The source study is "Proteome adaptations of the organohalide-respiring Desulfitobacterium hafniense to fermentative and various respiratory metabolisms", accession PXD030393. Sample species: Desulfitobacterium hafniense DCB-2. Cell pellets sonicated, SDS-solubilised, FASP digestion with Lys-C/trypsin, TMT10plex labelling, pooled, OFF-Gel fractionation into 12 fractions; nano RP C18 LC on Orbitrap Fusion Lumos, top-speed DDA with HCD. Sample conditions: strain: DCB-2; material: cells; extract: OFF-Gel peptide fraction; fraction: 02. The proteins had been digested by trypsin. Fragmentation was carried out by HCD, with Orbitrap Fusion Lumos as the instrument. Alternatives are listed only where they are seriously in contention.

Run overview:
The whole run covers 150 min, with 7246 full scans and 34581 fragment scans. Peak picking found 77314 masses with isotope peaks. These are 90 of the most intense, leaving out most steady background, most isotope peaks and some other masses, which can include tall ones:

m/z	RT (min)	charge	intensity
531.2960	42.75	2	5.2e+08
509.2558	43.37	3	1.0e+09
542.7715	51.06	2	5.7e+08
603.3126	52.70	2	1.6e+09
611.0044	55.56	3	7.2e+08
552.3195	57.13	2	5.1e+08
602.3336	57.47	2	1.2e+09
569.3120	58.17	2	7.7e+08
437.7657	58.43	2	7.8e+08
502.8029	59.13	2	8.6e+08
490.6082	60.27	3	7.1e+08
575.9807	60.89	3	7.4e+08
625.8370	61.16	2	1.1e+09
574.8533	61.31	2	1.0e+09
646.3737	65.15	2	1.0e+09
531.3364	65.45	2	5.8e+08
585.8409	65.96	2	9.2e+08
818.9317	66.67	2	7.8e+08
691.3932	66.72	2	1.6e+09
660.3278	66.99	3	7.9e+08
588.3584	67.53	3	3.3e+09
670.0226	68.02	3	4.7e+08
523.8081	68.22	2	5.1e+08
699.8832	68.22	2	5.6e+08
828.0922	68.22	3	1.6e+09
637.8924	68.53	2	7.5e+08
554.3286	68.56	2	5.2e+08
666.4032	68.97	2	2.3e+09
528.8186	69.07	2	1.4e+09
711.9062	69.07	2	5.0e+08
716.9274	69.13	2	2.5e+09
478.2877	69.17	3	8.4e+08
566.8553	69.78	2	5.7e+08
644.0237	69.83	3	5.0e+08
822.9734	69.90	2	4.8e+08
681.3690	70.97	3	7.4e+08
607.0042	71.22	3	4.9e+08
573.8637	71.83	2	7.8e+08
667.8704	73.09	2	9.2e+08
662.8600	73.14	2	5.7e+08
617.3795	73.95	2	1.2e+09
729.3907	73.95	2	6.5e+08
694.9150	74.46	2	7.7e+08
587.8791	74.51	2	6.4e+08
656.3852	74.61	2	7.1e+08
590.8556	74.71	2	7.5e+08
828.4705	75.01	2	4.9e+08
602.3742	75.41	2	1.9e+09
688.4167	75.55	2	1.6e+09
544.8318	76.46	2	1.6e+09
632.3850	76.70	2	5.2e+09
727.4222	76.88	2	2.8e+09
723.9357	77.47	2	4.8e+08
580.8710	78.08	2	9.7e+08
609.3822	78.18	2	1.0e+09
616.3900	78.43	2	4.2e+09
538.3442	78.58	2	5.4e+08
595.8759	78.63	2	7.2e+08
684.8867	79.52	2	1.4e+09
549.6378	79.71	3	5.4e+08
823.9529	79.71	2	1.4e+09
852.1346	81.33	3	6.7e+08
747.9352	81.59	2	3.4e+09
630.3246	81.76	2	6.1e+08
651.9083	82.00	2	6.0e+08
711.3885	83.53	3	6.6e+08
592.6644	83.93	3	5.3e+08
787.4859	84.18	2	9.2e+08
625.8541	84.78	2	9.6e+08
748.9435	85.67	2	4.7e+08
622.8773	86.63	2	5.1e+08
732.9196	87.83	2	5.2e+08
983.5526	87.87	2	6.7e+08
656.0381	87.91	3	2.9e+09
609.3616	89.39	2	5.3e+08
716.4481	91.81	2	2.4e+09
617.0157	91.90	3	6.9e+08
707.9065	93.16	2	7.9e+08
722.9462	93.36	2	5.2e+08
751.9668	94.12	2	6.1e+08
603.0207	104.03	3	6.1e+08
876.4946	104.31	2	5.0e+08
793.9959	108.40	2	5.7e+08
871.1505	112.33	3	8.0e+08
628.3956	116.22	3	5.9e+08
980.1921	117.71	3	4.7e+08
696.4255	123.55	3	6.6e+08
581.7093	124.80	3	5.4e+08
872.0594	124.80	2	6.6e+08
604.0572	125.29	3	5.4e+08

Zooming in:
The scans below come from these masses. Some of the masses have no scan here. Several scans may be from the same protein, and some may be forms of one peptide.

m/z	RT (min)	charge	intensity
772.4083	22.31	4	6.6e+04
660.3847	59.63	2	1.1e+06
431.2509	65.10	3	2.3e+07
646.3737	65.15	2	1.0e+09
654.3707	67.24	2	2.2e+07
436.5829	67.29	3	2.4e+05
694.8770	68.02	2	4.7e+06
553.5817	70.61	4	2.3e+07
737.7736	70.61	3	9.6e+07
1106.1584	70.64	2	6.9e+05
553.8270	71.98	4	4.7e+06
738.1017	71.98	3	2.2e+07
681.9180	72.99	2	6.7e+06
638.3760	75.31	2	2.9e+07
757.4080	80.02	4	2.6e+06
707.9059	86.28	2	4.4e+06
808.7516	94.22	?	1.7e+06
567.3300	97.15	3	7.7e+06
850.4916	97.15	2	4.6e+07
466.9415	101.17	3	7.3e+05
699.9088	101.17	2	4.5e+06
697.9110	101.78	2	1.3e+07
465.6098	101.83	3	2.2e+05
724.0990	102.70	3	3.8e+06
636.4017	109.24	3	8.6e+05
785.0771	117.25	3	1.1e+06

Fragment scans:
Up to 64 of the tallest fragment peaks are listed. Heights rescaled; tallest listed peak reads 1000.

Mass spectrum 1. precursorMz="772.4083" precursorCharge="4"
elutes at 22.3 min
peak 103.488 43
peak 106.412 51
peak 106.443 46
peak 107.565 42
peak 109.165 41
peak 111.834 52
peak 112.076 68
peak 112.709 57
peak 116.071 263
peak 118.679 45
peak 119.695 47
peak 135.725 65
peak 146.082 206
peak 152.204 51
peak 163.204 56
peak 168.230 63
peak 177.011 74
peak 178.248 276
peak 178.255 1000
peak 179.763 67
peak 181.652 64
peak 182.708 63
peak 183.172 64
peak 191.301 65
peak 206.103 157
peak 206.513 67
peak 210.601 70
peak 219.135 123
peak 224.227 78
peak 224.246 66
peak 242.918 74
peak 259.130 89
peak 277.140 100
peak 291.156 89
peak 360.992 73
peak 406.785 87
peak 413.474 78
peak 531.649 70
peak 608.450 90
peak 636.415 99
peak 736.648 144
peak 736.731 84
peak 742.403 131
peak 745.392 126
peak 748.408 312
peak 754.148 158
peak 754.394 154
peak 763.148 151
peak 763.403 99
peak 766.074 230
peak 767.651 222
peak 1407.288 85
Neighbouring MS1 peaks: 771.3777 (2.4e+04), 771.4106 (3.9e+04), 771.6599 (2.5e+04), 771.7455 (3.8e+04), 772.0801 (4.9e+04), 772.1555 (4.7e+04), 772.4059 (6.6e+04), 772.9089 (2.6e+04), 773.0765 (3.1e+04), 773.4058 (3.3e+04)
Peak annotations: no ion series assigned
Best match: unassigned

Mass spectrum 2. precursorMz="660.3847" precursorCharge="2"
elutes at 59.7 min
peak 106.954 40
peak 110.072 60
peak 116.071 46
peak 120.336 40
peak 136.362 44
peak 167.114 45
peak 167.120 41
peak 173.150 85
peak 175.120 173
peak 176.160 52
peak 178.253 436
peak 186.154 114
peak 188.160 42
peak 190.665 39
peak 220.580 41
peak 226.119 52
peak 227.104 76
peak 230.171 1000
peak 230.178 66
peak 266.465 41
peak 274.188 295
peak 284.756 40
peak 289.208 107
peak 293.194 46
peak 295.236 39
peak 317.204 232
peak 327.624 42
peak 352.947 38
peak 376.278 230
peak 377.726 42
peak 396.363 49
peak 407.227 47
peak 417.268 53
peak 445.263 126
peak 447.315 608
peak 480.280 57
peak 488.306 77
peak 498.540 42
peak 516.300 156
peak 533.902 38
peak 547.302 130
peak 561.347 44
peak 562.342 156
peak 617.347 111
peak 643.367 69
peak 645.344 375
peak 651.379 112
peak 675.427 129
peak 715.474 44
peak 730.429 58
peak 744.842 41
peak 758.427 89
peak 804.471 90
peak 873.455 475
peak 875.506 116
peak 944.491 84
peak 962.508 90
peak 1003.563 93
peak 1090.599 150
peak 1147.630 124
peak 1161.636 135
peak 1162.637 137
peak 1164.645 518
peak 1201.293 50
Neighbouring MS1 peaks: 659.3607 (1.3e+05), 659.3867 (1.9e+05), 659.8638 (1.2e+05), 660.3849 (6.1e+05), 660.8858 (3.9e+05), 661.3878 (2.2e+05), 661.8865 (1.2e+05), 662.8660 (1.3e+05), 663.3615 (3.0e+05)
Peak annotations: 376.278: y1; 675.427: y4; 804.471: y5; 875.506: y6; 1003.563: y7; 317.204: b1; 445.263: b2; 516.300: b3; 645.344: b4; 944.491: b7; 289.208: a1; 417.268: a2; 488.306: a3; 617.347: a4; 651.379: precursor-H2O²⁺; 230.171: intact tag
Best match: [+229.1629]-SQAEAEVK[+229.1629]
Reliability: 0.75

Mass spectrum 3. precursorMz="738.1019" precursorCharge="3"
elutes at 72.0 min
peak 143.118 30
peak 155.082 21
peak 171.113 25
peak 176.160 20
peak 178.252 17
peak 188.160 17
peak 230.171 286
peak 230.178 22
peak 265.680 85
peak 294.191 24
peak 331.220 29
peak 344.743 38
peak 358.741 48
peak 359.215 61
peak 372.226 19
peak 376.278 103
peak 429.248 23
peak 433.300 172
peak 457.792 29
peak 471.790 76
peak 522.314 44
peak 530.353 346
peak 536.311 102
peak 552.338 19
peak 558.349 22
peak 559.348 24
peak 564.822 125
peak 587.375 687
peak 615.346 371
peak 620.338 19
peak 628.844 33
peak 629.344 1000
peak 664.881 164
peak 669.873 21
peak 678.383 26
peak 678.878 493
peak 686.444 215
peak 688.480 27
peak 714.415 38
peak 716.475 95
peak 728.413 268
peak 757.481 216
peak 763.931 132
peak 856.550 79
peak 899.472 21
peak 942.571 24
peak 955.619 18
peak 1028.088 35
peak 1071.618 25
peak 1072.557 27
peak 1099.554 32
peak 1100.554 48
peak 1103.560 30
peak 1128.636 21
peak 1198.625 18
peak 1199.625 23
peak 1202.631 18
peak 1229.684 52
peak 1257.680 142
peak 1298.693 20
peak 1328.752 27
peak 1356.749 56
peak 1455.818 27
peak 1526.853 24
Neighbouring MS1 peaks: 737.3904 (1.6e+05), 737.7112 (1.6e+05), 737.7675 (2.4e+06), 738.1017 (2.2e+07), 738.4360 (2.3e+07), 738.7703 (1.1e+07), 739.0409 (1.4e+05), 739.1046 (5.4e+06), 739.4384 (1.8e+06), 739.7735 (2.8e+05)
Peak annotations: 376.278: y1; 433.300: y2; 530.353: y3; 265.680: y3²⁺; 587.375: y4; 294.191: y4²⁺; 686.444: y5; 757.481: y6; 856.550: y7; 955.619: y8; 359.215: b1; 716.475: b2; 358.741: b2²⁺; 942.571: b4; 471.790: b4²⁺; 1071.618: b5; 536.311: b5²⁺; 1128.636: b6; 564.822: b6²⁺; 1257.680: b7; 629.344: b7²⁺; 1356.749: b8; 678.878: b8²⁺; 1455.818: b9; 728.413: b9²⁺; 1526.853: b10; 763.931: b10²⁺; 620.338: b7-H2O²⁺; 669.873: b8-H2O²⁺; 331.220: a1; 688.480: a2; 1229.684: a7; 1328.752: a8; 143.118: VA-CO internal; 155.082: GP internal; 171.113: VA internal; 230.171: intact tag
Best match: [+229.1629]-EK[+229.1629]PQ[+0.9840]EGEVVAVGPGK[+229.1629]
Reliability: 0.98

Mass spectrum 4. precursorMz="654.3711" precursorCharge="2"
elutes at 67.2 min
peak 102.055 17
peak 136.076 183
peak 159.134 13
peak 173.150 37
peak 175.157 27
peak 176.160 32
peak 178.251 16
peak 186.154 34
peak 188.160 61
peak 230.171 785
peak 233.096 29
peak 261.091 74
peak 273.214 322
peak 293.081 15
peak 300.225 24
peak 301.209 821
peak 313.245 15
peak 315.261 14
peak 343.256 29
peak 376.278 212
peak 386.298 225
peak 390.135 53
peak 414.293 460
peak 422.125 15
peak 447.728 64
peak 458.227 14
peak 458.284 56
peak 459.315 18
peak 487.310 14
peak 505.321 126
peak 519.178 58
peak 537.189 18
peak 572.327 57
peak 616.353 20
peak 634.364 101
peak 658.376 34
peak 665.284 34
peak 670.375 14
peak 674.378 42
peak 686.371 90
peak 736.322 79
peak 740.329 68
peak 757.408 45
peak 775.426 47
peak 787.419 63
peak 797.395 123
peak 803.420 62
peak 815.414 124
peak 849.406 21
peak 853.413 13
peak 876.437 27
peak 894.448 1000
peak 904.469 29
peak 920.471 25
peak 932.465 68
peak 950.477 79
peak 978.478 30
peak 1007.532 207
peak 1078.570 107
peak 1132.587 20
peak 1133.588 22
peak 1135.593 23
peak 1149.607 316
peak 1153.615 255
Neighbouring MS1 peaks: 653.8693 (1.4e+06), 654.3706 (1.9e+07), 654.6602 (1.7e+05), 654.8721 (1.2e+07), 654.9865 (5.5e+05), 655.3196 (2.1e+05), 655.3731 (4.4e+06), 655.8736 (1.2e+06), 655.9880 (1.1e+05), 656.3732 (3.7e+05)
Peak annotations: 376.278: y1; 505.321: y2; 634.364: y3; 797.395: y4; 894.448: y5; 447.728: y5²⁺; 1007.532: y6; 301.209: b1; 414.293: b2; 674.378: b4; 803.420: b5; 932.465: b6; 487.310: y2-H2O; 616.353: y3-H2O; 876.437: y5-H2O; 273.214: a1; 386.298: a2; 775.426: a5; 904.469: a6; 233.096: PM[+31.9898]-CO internal; 261.091: PM[+31.9898] internal; 293.081: M[+31.9898]E internal; 390.135: PM[+31.9898]E internal; 422.125: M[+31.9898]EE internal; 519.178: PM[+31.9898]EE internal; 102.055: immonium E; 230.171: intact tag
Best match: [+229.1629]-ALPM[+31.9898]EEK[+229.1629]
Reliability: 0.90

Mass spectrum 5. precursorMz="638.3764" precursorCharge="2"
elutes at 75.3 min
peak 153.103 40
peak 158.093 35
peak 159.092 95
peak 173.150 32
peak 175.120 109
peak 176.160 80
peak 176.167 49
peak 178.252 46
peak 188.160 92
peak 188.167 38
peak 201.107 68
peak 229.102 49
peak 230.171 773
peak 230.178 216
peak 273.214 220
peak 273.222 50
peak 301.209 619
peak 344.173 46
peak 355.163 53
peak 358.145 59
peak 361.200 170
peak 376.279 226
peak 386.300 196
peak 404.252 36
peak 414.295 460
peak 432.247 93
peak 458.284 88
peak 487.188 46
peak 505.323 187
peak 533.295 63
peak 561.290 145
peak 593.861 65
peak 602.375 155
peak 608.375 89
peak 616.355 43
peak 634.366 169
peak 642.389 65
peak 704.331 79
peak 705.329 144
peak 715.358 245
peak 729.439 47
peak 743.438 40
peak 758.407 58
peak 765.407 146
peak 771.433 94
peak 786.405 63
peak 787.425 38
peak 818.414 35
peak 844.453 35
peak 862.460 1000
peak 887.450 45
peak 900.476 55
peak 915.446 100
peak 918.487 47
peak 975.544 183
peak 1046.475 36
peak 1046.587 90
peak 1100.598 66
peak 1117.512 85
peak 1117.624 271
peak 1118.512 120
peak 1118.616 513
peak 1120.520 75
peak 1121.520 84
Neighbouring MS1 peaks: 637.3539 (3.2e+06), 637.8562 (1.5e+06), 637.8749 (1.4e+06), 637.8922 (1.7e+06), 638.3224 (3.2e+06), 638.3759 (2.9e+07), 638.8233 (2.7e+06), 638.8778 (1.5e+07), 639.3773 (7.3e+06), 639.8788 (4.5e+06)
Against scan 4, this peptide measures about 31.99 Da lighter. The peaks in common include scan 4's b1, b2, y1, y2 and y3. Shifted by that mass: that scan's b4 to 642.389, b5 to 771.433, b6 to 900.476, y4 to 765.407, y5 to 862.460.
Peak annotations: 376.279: y1; 505.323: y2; 634.366: y3; 765.407: y4; 862.460: y5; 975.544: y6; 301.209: b1; 414.295: b2; 642.389: b4; 771.433: b5; 900.476: b6; 616.355: y3-H2O; 844.453: y5-H2O; 273.214: a1; 386.300: a2; 743.438: a5; 201.107: PM-CO internal; 229.102: PM internal; 358.145: PME internal; 487.188: PMEE internal; 230.171: intact tag
Best match: [+229.1629]-ALPMEEK[+229.1629]
Reliability: 0.99

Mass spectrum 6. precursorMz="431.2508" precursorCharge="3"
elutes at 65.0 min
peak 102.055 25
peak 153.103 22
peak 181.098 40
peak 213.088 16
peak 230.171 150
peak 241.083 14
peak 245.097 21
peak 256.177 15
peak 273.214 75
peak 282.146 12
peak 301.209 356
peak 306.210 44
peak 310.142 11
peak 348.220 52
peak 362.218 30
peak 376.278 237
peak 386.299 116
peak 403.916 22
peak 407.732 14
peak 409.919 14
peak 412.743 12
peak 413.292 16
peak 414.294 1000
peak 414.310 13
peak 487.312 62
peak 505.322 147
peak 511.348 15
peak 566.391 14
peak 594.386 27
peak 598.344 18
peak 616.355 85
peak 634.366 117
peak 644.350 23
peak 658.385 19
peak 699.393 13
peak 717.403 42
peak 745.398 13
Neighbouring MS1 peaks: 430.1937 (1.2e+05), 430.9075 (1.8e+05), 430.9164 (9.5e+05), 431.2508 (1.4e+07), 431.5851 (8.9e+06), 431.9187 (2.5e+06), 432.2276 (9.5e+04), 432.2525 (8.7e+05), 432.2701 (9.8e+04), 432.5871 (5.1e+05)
Relative to scan 5, the neutral mass is about 15.99 Da heavier. Shared peaks include that scan's b1, b2, y1, y2 and y3. Moved by the same mass: scan 5's b4 to 658.385.
Peak annotations: 376.278: y1; 505.322: y2; 634.366: y3; 301.209: b1; 414.294: b2; 511.348: b3; 658.385: b4; 487.312: y2-H2O; 616.355: y3-H2O; 717.403: y4-CH4SO; 594.386: b4-CH4SO; 273.214: a1; 386.299: a2; 409.919: precursor-CH4SO³⁺; 245.097: PM[+15.9949] internal; 102.055: immonium E; 230.171: intact tag
Best match: [+229.1629]-ALPM[+15.9949]EEK[+229.1629]
Reliability: 0.99

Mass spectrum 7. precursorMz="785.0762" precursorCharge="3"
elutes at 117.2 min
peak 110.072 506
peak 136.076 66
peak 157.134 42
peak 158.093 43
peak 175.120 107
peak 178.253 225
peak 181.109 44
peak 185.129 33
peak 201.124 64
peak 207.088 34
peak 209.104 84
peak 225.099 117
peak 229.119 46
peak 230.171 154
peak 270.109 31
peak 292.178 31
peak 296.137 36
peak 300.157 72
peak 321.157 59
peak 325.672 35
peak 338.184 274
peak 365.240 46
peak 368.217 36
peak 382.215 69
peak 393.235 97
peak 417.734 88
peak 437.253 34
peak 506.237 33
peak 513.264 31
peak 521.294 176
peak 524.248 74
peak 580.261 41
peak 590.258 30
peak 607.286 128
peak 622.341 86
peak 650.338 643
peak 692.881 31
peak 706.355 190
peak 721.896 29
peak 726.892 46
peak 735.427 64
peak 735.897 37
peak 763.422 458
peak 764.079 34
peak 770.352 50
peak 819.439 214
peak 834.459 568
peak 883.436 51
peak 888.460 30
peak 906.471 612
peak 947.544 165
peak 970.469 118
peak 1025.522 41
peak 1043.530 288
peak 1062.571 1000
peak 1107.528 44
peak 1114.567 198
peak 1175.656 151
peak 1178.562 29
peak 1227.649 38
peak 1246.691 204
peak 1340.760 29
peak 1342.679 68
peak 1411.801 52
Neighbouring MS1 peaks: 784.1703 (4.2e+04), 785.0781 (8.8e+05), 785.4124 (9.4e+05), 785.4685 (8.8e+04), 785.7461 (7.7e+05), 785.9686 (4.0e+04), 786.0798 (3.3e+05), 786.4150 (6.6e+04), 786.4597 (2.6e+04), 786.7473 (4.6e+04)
Peak annotations: 175.120: y1; 338.184: y2; 524.248: y4; 770.352: y6; 883.436: y7; 970.469: y8; 1107.528: y9; 1178.562: y10; 393.235: b1; 521.294: b2; 650.338: b3; 763.422: b4; 834.459: b5; 947.544: b6; 1062.571: b7; 1175.656: b8; 1246.691: b9; 735.897: b11²⁺; 158.093: y1-NH3; 321.157: y2-NH3; 506.237: y4-H2O; 607.286: y5-CH4SO; 706.355: y6-CH4SO; 819.439: y7-CH4SO; 906.471: y8-CH4SO; 1043.530: y9-CH4SO; 1114.567: y10-CH4SO; 1227.649: y11-CH4SO; 1342.679: y12-CH4SO; 726.892: b11-H2O²⁺; 365.240: a1; 622.341: a3; 735.427: a4; 157.134: IA-CO internal; 181.109: AH-CO internal; 185.129: IA internal; 201.124: SI internal; 207.088: HS-H2O internal; 209.104: AH internal; 225.099: HS internal; 229.119: ID internal; 296.137: AHS internal; 300.157: AID internal; 437.253: HSIV internal; 110.072: immonium H; 136.076: immonium Y; 230.171: intact tag
Best match: [+229.1629]-YQEIAIDIAHSIVM[+15.9949]GEYR
Reliability: 0.99

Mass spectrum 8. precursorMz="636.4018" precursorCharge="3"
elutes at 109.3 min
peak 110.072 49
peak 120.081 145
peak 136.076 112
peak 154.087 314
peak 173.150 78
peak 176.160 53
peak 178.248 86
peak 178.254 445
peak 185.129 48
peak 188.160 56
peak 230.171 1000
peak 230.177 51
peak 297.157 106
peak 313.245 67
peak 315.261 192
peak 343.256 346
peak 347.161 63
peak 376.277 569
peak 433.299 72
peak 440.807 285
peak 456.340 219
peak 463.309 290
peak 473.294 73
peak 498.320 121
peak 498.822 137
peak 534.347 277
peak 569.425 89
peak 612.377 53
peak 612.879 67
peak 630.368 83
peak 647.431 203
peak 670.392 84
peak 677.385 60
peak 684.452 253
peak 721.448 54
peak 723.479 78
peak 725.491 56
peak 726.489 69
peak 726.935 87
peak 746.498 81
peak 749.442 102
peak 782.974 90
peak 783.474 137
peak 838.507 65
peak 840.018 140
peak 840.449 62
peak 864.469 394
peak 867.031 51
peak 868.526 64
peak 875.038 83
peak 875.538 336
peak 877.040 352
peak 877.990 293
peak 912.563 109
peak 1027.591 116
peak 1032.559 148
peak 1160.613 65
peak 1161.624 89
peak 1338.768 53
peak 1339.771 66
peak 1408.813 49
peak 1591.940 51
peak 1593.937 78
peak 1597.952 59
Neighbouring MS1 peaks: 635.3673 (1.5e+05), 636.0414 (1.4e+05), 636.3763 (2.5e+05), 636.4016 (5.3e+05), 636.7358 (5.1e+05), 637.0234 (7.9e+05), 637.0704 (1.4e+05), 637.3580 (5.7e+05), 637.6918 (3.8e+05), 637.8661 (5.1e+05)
Peak annotations: 376.277: y1; 440.807: y3²⁺; 498.320: y4²⁺; 612.377: y6²⁺; 1338.768: y7; 782.974: y9²⁺; 343.256: b1; 456.340: b2; 569.425: b3; 684.452: b4; 912.563: b6; 1027.591: b7; 315.261: a1; 120.081: immonium F; 230.171: intact tag; 498.822: y4²⁺ iso1; 612.879: y6²⁺ iso1; 783.474: y9²⁺ iso1; 1339.771: y7 iso1
Best match: [+229.1629]-LLIDIDDFK[+229.1629]K[+229.1629]
Reliability: 0.99

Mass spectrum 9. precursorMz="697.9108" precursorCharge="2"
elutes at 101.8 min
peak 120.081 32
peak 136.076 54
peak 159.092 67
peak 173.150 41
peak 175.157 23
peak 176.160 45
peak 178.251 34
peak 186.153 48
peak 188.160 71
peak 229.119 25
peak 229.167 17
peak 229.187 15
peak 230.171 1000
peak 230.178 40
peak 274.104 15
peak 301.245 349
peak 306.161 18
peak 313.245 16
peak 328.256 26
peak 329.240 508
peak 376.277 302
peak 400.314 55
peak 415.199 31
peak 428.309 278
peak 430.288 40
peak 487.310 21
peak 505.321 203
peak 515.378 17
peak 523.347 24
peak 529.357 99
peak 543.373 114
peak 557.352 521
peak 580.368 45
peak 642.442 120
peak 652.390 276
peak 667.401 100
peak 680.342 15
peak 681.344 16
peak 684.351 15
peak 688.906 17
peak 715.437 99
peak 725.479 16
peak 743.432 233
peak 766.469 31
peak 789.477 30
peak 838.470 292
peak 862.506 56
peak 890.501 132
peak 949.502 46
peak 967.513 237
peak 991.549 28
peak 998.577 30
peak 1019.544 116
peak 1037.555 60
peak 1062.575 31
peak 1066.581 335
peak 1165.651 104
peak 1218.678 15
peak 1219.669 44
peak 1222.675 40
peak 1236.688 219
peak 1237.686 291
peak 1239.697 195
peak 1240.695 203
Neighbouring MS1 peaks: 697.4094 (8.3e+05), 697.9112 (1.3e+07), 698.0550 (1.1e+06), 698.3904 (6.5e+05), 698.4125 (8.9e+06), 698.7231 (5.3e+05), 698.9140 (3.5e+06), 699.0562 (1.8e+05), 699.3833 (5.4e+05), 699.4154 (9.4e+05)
Peak annotations: 376.277: y1; 505.321: y2; 652.390: y3; 838.470: y4; 967.513: y5; 1066.581: y6; 329.240: b1; 428.309: b2; 557.352: b3; 743.432: b4; 890.501: b5; 1019.544: b6; 487.310: y2-H2O; 949.502: y5-H2O; 301.245: a1; 400.314: a2; 529.357: a3; 715.437: a4; 862.506: a5; 991.549: a6; 688.906: precursor-H2O²⁺; 229.119: VE internal; 415.199: VEW internal; 120.081: immonium F; 159.092: immonium W; 230.171: intact tag
Best match: [+229.1629]-VVEWFEK[+229.1629]
Reliability: 0.99

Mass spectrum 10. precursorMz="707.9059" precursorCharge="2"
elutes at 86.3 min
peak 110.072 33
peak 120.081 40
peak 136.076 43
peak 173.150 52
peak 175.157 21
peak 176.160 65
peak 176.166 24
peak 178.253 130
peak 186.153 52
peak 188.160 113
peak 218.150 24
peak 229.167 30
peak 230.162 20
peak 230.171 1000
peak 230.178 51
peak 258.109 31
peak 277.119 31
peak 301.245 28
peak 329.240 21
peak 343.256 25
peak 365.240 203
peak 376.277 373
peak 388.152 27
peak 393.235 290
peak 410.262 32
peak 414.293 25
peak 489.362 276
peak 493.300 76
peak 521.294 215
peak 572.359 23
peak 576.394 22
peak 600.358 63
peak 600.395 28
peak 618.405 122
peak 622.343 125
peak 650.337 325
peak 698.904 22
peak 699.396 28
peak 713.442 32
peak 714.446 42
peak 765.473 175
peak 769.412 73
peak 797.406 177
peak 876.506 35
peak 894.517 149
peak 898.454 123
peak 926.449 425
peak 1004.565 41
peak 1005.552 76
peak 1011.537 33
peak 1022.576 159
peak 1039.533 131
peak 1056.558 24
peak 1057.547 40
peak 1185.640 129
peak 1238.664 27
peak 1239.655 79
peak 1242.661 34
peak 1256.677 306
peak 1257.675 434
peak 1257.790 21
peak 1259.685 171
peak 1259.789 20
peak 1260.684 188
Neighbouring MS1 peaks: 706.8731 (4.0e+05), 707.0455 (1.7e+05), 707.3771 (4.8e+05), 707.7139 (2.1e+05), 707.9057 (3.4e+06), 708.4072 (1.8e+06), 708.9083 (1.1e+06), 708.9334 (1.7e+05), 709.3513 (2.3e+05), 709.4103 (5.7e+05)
Peak annotations: 376.277: y1; 489.362: y2; 618.405: y3; 765.473: y4; 894.517: y5; 1022.576: y6; 393.235: b1; 521.294: b2; 650.337: b3; 797.406: b4; 926.449: b5; 1039.533: b6; 600.395: y3-H2O; 876.506: y5-H2O; 1004.565: y6-H2O; 1005.552: y6-NH3; 365.240: a1; 493.300: a2; 622.343: a3; 769.412: a4; 898.454: a5; 1011.537: a6; 698.904: precursor-H2O²⁺; 699.396: precursor-NH3²⁺; 258.109: QE internal; 277.119: EF internal; 120.081: immonium F; 136.076: immonium Y; 230.171: intact tag
Best match: [+229.1629]-YQEFELK[+229.1629]
Reliability: 0.99

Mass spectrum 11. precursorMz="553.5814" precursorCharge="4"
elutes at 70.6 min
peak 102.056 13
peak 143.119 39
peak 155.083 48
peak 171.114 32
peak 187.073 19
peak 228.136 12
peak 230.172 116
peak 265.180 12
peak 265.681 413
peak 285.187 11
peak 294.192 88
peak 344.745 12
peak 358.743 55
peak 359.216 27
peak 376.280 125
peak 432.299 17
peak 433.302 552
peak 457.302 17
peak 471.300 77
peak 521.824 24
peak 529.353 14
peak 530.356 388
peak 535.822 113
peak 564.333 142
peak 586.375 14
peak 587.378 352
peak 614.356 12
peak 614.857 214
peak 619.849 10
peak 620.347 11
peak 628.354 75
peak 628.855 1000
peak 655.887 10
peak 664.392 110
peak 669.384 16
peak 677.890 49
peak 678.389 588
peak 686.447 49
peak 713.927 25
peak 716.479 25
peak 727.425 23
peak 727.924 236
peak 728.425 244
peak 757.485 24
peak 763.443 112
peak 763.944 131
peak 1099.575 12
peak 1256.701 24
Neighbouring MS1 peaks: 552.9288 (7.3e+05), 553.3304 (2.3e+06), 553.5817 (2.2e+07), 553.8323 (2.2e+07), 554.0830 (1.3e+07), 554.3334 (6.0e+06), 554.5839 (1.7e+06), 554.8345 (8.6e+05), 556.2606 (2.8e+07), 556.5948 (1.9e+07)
Relative to scan 3, the neutral mass is about 0.99 Da lighter. The peaks in common include scan 3's y1, y2, y3, y3²⁺, y4, y4²⁺, y5 and y6. Shifted by that mass, divided by the ion's charge: that scan's b4²⁺ to 471.300, b5²⁺ to 535.822, b6²⁺ to 564.333, b7 to 1256.701, b7²⁺ to 628.855.
Peak annotations: 376.280: y1; 433.302: y2; 530.356: y3; 265.681: y3²⁺; 587.378: y4; 294.192: y4²⁺; 686.447: y5; 757.485: y6; 359.216: b1; 716.479: b2; 358.743: b2²⁺; 471.300: b4²⁺; 535.822: b5²⁺; 564.333: b6²⁺; 1256.701: b7; 628.855: b7²⁺; 678.389: b8²⁺; 727.924: b9²⁺; 763.443: b10²⁺; 619.849: b7-H2O²⁺; 620.347: b7-NH3²⁺; 669.384: b8-H2O²⁺; 143.119: VA-CO internal; 155.083: GP internal; 171.114: VA internal; 187.073: EG internal; 228.136: AVG internal; 102.056: immonium E; 230.172: intact tag; 728.425: b9²⁺ iso1; 763.944: b10²⁺ iso1
Best match: [+229.1629]-EK[+229.1629]PQEGEVVAVGPGK[+229.1629]
Reliability: 0.99

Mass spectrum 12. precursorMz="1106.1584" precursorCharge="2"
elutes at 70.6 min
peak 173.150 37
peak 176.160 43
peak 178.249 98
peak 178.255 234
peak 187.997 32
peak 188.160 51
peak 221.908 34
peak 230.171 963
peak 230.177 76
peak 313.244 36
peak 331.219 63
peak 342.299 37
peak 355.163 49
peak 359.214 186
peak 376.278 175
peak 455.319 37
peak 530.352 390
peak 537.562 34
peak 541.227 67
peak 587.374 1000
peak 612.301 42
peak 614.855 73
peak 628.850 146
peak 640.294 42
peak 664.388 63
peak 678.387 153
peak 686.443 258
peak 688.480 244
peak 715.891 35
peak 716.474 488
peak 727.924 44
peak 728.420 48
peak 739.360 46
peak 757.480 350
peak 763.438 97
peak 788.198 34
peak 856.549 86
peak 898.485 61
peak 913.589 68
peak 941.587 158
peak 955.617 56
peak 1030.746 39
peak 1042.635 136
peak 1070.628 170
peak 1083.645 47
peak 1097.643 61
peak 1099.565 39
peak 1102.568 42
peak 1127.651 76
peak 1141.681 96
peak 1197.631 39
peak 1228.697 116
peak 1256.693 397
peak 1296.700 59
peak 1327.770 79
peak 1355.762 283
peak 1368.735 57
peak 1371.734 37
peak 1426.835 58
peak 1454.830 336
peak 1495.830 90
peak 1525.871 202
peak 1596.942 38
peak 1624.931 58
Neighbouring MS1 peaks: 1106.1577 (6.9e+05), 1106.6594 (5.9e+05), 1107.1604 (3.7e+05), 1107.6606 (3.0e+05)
Same neutral mass as scan 11, at another charge and at about the same time. Shared peaks include scan 11's b8²⁺, b9²⁺, b10²⁺, y1, y3, y4, y5 and y6.
Peak annotations: 376.278: y1; 530.352: y3; 587.374: y4; 686.443: y5; 757.480: y6; 856.549: y7; 955.617: y8; 1141.681: y10; 1495.830: y13; 359.214: b1; 716.474: b2; 941.587: b4; 1070.628: b5; 1127.651: b6; 1256.693: b7; 628.850: b7²⁺; 1355.762: b8; 678.387: b8²⁺; 1454.830: b9; 727.924: b9²⁺; 1525.871: b10; 763.438: b10²⁺; 1624.931: b11; 331.219: a1; 688.480: a2; 913.589: a4; 1042.635: a5; 1228.697: a7; 1327.770: a8; 1426.835: a9; 1596.942: a11; 1097.643: precursor-NH3²⁺; 355.163: PQE internal; 455.319: K[+229.1629]P internal; 541.227: PQEGE internal; 640.294: PQEGEV internal; 230.171: intact tag; 728.420: b9²⁺ iso1
Best match: [+229.1629]-EK[+229.1629]PQEGEVVAVGPGK[+229.1629]
Reliability: 0.99

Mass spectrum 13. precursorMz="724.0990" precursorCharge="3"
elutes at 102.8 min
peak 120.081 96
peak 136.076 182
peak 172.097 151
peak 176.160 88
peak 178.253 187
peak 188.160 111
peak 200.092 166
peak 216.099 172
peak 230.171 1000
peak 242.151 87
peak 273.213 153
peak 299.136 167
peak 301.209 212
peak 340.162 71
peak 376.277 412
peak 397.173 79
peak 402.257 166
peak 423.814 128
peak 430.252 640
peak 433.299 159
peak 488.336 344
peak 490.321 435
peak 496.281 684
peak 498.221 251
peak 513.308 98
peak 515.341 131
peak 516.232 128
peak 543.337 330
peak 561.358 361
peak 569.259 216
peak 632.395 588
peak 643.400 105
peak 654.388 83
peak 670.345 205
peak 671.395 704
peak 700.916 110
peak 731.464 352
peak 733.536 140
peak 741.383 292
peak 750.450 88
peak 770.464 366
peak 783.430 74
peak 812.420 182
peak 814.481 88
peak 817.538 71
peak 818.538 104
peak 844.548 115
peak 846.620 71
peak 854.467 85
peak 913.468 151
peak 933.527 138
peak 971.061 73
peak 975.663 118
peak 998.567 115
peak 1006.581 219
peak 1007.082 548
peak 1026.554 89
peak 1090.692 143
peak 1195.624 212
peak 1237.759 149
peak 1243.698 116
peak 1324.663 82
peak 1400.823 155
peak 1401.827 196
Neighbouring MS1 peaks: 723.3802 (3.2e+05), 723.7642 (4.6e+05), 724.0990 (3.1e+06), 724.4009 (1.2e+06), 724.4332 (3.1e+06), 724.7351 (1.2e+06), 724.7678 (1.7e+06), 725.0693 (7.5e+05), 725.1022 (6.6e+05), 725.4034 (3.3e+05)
Peak annotations: 376.277: y1; 733.536: y2; 846.620: y3; 423.814: y3²⁺; 975.663: y4; 488.336: y4²⁺; 1090.692: y5; 1237.759: y6; 1400.823: y7; 700.916: y7²⁺; 750.450: y8²⁺; 814.481: y9²⁺; 301.209: b1; 430.252: b2; 543.337: b3; 671.395: b4; 770.464: b5; 933.527: b6; 1195.624: b8; 1324.663: b9; 273.213: a1; 402.257: a2; 515.341: a3; 643.400: a4; 120.081: immonium F; 136.076: immonium Y; 230.171: intact tag; 1401.827: y7 iso1
Best match: [+229.1629]-AEIQVYFDELK[+229.1629]K[+229.1629]
Reliability: 0.99

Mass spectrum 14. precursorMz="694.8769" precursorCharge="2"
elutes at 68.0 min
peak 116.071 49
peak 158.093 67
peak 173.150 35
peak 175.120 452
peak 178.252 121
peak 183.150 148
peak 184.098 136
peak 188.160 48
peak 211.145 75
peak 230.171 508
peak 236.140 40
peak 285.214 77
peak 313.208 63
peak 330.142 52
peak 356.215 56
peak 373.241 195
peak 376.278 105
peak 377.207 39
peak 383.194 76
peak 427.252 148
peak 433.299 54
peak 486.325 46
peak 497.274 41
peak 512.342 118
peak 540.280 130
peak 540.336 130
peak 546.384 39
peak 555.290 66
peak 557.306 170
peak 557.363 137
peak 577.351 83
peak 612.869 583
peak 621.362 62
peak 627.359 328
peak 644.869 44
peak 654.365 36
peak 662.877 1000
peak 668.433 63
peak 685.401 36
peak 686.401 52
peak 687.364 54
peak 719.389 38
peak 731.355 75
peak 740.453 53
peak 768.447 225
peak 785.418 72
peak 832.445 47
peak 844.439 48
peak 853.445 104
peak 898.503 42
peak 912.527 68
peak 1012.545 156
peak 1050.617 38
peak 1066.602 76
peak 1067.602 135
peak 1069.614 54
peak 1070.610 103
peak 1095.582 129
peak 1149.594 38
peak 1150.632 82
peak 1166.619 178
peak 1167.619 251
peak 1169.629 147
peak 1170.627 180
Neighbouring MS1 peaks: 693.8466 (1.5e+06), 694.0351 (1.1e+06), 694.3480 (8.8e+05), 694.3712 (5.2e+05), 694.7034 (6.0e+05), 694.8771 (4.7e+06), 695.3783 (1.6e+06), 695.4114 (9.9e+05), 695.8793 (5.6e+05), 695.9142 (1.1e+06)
Peak annotations: 175.120: y1; 557.306: y5; 785.418: y6; 898.503: y7; 1012.545: y8; 377.207: b1; 832.445: b4; 158.093: y1-NH3; 330.142: y3-NH3; 540.280: y5-NH3; 427.252: b2-CH4SO; 540.336: b3-CH4SO; 768.447: b4-CH4SO; 1150.632: b8-CH4SO; 662.877: precursor-CH4SO²⁺; 230.171: intact tag
Best match: [+229.1629]-M[+15.9949]NIK[+100.0160]PLGDR
Reliability: 0.90

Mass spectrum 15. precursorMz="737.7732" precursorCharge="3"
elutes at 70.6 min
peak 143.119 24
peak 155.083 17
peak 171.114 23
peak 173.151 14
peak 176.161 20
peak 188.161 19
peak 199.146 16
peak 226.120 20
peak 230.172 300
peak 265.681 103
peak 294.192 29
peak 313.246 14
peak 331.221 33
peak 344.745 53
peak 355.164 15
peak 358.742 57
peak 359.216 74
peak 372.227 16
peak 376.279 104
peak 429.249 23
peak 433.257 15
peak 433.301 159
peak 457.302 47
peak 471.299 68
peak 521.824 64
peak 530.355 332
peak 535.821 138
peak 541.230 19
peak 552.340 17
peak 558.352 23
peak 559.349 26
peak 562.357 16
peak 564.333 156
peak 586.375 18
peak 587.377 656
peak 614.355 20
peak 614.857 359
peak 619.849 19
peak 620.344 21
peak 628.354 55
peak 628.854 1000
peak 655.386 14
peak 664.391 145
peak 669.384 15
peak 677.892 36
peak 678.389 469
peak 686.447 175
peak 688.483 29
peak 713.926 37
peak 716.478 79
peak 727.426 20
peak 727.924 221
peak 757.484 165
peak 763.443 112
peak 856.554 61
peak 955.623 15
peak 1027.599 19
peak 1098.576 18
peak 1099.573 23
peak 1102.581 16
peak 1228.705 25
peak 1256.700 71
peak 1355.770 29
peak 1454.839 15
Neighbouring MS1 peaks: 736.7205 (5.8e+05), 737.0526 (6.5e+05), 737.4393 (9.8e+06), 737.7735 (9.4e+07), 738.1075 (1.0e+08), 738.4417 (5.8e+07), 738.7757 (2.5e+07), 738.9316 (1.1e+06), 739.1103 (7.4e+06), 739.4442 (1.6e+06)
Same neutral mass as scan 11, at another charge and at about the same time. The peaks in common include that scan's y1, y2, y3, y3²⁺, y4, y4²⁺, y5 and y6.
Peak annotations: 376.279: y1; 433.301: y2; 530.355: y3; 265.681: y3²⁺; 587.377: y4; 294.192: y4²⁺; 686.447: y5; 757.484: y6; 856.554: y7; 955.623: y8; 359.216: b1; 716.478: b2; 358.742: b2²⁺; 471.299: b4²⁺; 535.821: b5²⁺; 564.333: b6²⁺; 1256.700: b7; 628.854: b7²⁺; 1355.770: b8; 678.389: b8²⁺; 1454.839: b9; 727.924: b9²⁺; 763.443: b10²⁺; 619.849: b7-H2O²⁺; 620.344: b7-NH3²⁺; 669.384: b8-H2O²⁺; 331.221: a1; 688.483: a2; 1228.705: a7; 143.119: VA-CO internal; 155.083: GP internal; 171.114: VA internal; 199.146: VV internal; 226.120: PQ internal; 355.164: PQE internal; 541.230: PQEGE internal; 230.172: intact tag
Best match: [+229.1629]-EK[+229.1629]PQEGEVVAVGPGK[+229.1629]
Reliability: 0.99

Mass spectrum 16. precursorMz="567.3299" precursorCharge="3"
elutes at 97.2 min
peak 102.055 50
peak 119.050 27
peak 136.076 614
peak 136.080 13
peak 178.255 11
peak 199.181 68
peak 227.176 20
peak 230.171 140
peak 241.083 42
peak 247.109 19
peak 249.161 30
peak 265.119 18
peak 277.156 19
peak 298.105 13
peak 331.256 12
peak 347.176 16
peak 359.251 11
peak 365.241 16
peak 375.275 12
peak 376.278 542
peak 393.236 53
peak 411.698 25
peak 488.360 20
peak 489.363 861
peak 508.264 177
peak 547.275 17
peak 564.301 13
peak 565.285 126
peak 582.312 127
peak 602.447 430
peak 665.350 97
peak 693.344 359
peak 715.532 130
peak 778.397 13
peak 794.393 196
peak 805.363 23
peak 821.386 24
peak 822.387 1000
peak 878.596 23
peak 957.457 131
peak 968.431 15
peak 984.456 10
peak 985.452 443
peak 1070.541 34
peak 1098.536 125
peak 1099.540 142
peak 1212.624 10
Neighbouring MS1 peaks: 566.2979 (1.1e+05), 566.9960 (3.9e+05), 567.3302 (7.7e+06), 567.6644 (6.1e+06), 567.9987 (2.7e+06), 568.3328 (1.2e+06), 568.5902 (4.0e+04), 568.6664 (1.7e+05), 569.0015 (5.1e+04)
Peak annotations: 376.278: y1; 489.363: y2; 602.447: y3; 715.532: y4; 878.596: y5; 393.236: b1; 508.264: b2; 565.285: b3; 693.344: b4; 822.387: b5; 985.452: b6; 1098.536: b7; 359.251: y1-NH3; 547.275: b3-H2O; 805.363: b5-NH3; 968.431: b6-NH3; 365.241: a1; 665.350: a4; 794.393: a5; 957.457: a6; 1070.541: a7; 199.181: LI-CO internal; 227.176: LI internal; 249.161: YL-CO internal; 277.156: YL internal; 102.055: immonium E; 136.076: immonium Y; 230.171: intact tag; 1099.540: b7 iso1
Best match: [+229.1629]-YDGQEYLILK[+229.1629]
Reliability: 0.99

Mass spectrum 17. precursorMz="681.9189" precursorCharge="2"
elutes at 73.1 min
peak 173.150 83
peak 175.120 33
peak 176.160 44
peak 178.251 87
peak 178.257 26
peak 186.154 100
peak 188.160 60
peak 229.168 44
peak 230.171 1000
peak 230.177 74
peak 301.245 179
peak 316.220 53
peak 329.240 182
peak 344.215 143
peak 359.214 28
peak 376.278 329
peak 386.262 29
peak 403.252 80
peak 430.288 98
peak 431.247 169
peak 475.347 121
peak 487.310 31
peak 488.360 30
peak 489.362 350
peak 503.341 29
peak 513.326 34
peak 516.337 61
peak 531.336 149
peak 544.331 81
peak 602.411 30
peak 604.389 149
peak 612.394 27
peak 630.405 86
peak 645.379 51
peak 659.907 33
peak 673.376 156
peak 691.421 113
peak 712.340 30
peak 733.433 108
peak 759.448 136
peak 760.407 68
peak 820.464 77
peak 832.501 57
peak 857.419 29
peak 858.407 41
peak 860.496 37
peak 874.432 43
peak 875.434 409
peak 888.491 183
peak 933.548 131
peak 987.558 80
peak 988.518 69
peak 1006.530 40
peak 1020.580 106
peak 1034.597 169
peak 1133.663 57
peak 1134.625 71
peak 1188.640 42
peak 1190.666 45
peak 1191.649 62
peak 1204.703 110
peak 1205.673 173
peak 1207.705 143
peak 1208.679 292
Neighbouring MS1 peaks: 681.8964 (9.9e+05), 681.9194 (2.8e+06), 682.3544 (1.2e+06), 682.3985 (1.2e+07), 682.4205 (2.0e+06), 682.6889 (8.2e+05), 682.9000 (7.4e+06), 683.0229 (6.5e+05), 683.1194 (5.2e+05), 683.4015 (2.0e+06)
Peak annotations: 376.278: y1; 475.347: y2; 604.389: y3; 733.433: y4; 832.501: y5; 933.548: y6; 1034.597: y7; 329.240: b1; 430.288: b2; 531.336: b3; 630.405: b4; 759.448: b5; 888.491: b6; 987.558: b7; 513.326: b3-H2O; 612.394: b4-H2O; 301.245: a1; 503.341: a3; 602.411: a4; 860.496: a6; 230.171: intact tag
Best match: [+229.1629]-VTTVEEVK[+229.1629]
Reliability: 0.99

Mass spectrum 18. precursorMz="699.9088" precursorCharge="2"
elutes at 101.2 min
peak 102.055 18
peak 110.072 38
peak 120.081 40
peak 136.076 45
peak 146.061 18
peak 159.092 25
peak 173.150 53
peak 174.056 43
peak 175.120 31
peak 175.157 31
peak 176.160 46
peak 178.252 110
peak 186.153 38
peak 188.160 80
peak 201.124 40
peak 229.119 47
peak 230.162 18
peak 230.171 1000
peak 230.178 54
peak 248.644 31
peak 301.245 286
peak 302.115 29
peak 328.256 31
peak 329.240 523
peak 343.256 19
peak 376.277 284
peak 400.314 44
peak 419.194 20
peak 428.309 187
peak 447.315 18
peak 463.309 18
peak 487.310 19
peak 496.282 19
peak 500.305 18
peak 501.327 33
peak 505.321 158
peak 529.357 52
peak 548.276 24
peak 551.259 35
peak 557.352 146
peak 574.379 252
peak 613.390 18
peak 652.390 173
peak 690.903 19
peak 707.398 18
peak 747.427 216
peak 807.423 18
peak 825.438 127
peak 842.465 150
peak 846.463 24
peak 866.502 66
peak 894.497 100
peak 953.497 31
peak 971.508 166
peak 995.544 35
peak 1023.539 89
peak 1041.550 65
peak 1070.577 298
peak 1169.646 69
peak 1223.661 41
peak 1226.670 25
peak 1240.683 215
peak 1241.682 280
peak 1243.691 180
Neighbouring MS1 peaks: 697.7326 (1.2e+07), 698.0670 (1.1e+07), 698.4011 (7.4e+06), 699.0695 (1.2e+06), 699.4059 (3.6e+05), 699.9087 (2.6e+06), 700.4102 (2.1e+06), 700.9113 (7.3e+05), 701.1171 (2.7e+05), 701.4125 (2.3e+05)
Against scan 9, this peptide measures about 4.00 Da heavier. The peaks in common include scan 9's b1, b2, b3, y1, y2 and y3. Shifted by that mass: that scan's b4 to 747.427, b5 to 894.497, b6 to 1023.539, y4 to 842.465, y5 to 971.508.
Peak annotations: 376.277: y1; 505.321: y2; 652.390: y3; 842.465: y4; 971.508: y5; 1070.577: y6; 329.240: b1; 428.309: b2; 557.352: b3; 747.427: b4; 894.497: b5; 1023.539: b6; 487.310: y2-H2O; 825.438: y4-NH3; 953.497: y5-H2O; 301.245: a1; 400.314: a2; 529.357: a3; 866.502: a5; 995.544: a6; 690.903: precursor-H2O²⁺; 201.124: VE-CO internal; 229.119: VE internal; 419.194: VEW[+3.9949] internal; 102.055: immonium E; 120.081: immonium F; 159.092: immonium W; 230.171: intact tag
Best match: [+229.1629]-VVEW[+3.9949]FEK[+229.1629]
Reliability: 0.90

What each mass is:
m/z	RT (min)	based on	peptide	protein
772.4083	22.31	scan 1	unlabelled	-
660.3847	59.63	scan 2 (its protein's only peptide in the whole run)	[+229.1629]-SQAEAEVK[+229.1629] (uncertain)	Uncharacterized protein (Q24VK3), if the peptide is right (rests on one peptide)
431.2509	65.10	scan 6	[+229.1629]-ALPM[+15.9949]EEK[+229.1629]	groES
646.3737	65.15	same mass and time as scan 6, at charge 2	[+229.1629]-ALPM[+15.9949]EEK[+229.1629]	groES
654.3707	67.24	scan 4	[+229.1629]-ALPM[+31.9898]EEK[+229.1629]	groES
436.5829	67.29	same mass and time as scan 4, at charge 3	[+229.1629]-ALPM[+31.9898]EEK[+229.1629]	groES
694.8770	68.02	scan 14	[+229.1629]-M[+15.9949]NIK[+100.0160]PLGDR	groES
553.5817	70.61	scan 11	[+229.1629]-EK[+229.1629]PQEGEVVAVGPGK[+229.1629]	groES
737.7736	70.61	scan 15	[+229.1629]-EK[+229.1629]PQEGEVVAVGPGK[+229.1629]	groES
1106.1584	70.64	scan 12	[+229.1629]-EK[+229.1629]PQEGEVVAVGPGK[+229.1629]	groES
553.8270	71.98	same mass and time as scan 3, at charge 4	[+229.1629]-EK[+229.1629]PQ[+0.9840]EGEVVAVGPGK[+229.1629]	groES
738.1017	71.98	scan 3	[+229.1629]-EK[+229.1629]PQ[+0.9840]EGEVVAVGPGK[+229.1629]	groES
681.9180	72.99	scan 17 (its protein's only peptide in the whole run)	[+229.1629]-VTTVEEVK[+229.1629]	XkdN-like protein (B8FZ49) (rests on one peptide)
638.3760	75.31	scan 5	[+229.1629]-ALPMEEK[+229.1629]	groES
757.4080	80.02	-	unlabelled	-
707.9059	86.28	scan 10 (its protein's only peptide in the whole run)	[+229.1629]-YQEFELK[+229.1629]	ABC transporter related (B8FSU6) (rests on one peptide)
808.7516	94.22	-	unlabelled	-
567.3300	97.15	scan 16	[+229.1629]-YDGQEYLILK[+229.1629]	groES
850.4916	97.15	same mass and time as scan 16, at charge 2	[+229.1629]-YDGQEYLILK[+229.1629]	groES
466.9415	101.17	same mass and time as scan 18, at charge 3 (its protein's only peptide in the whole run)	[+229.1629]-VVEW[+3.9949]FEK[+229.1629]	HAD superfamily (Subfamily IIIA) phosphatase, TIGR01668 (B8FQ95) (rests on one peptide)
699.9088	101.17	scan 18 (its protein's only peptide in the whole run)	[+229.1629]-VVEW[+3.9949]FEK[+229.1629]	HAD superfamily (Subfamily IIIA) phosphatase, TIGR01668 (B8FQ95) (rests on one peptide)
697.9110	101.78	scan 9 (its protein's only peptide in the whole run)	[+229.1629]-VVEWFEK[+229.1629]	HAD superfamily (Subfamily IIIA) phosphatase, TIGR01668 (B8FQ95) (rests on one peptide)
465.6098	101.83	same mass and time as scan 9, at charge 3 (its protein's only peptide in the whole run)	[+229.1629]-VVEWFEK[+229.1629]	HAD superfamily (Subfamily IIIA) phosphatase, TIGR01668 (B8FQ95) (rests on one peptide)
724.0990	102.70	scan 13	[+229.1629]-AEIQVYFDELK[+229.1629]K[+229.1629]	Transcriptional regulator, GntR family (B8G276)
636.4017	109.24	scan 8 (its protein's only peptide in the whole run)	[+229.1629]-LLIDIDDFK[+229.1629]K[+229.1629]	Diguanylate cyclase (B8FPY3) (rests on one peptide)
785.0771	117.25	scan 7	[+229.1629]-YQEIAIDIAHSIVM[+15.9949]GEYR	Transcriptional regulator, GntR family (B8G276)

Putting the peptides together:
- Scans 3, 4, 5, 6, 11, 12, 14, 15 and 16: 4 peptides of Co-chaperonin GroES (groES, B8FNT6). These scans cover residues 1-9, 14-20, 33-47 and 76-85 of its 94 residues.
- Scans 7 and 13: 2 peptides of Transcriptional regulator, GntR family (Dhaf_1338, B8G276). These scans cover residues 7-24 and 86-97 of its 201 residues.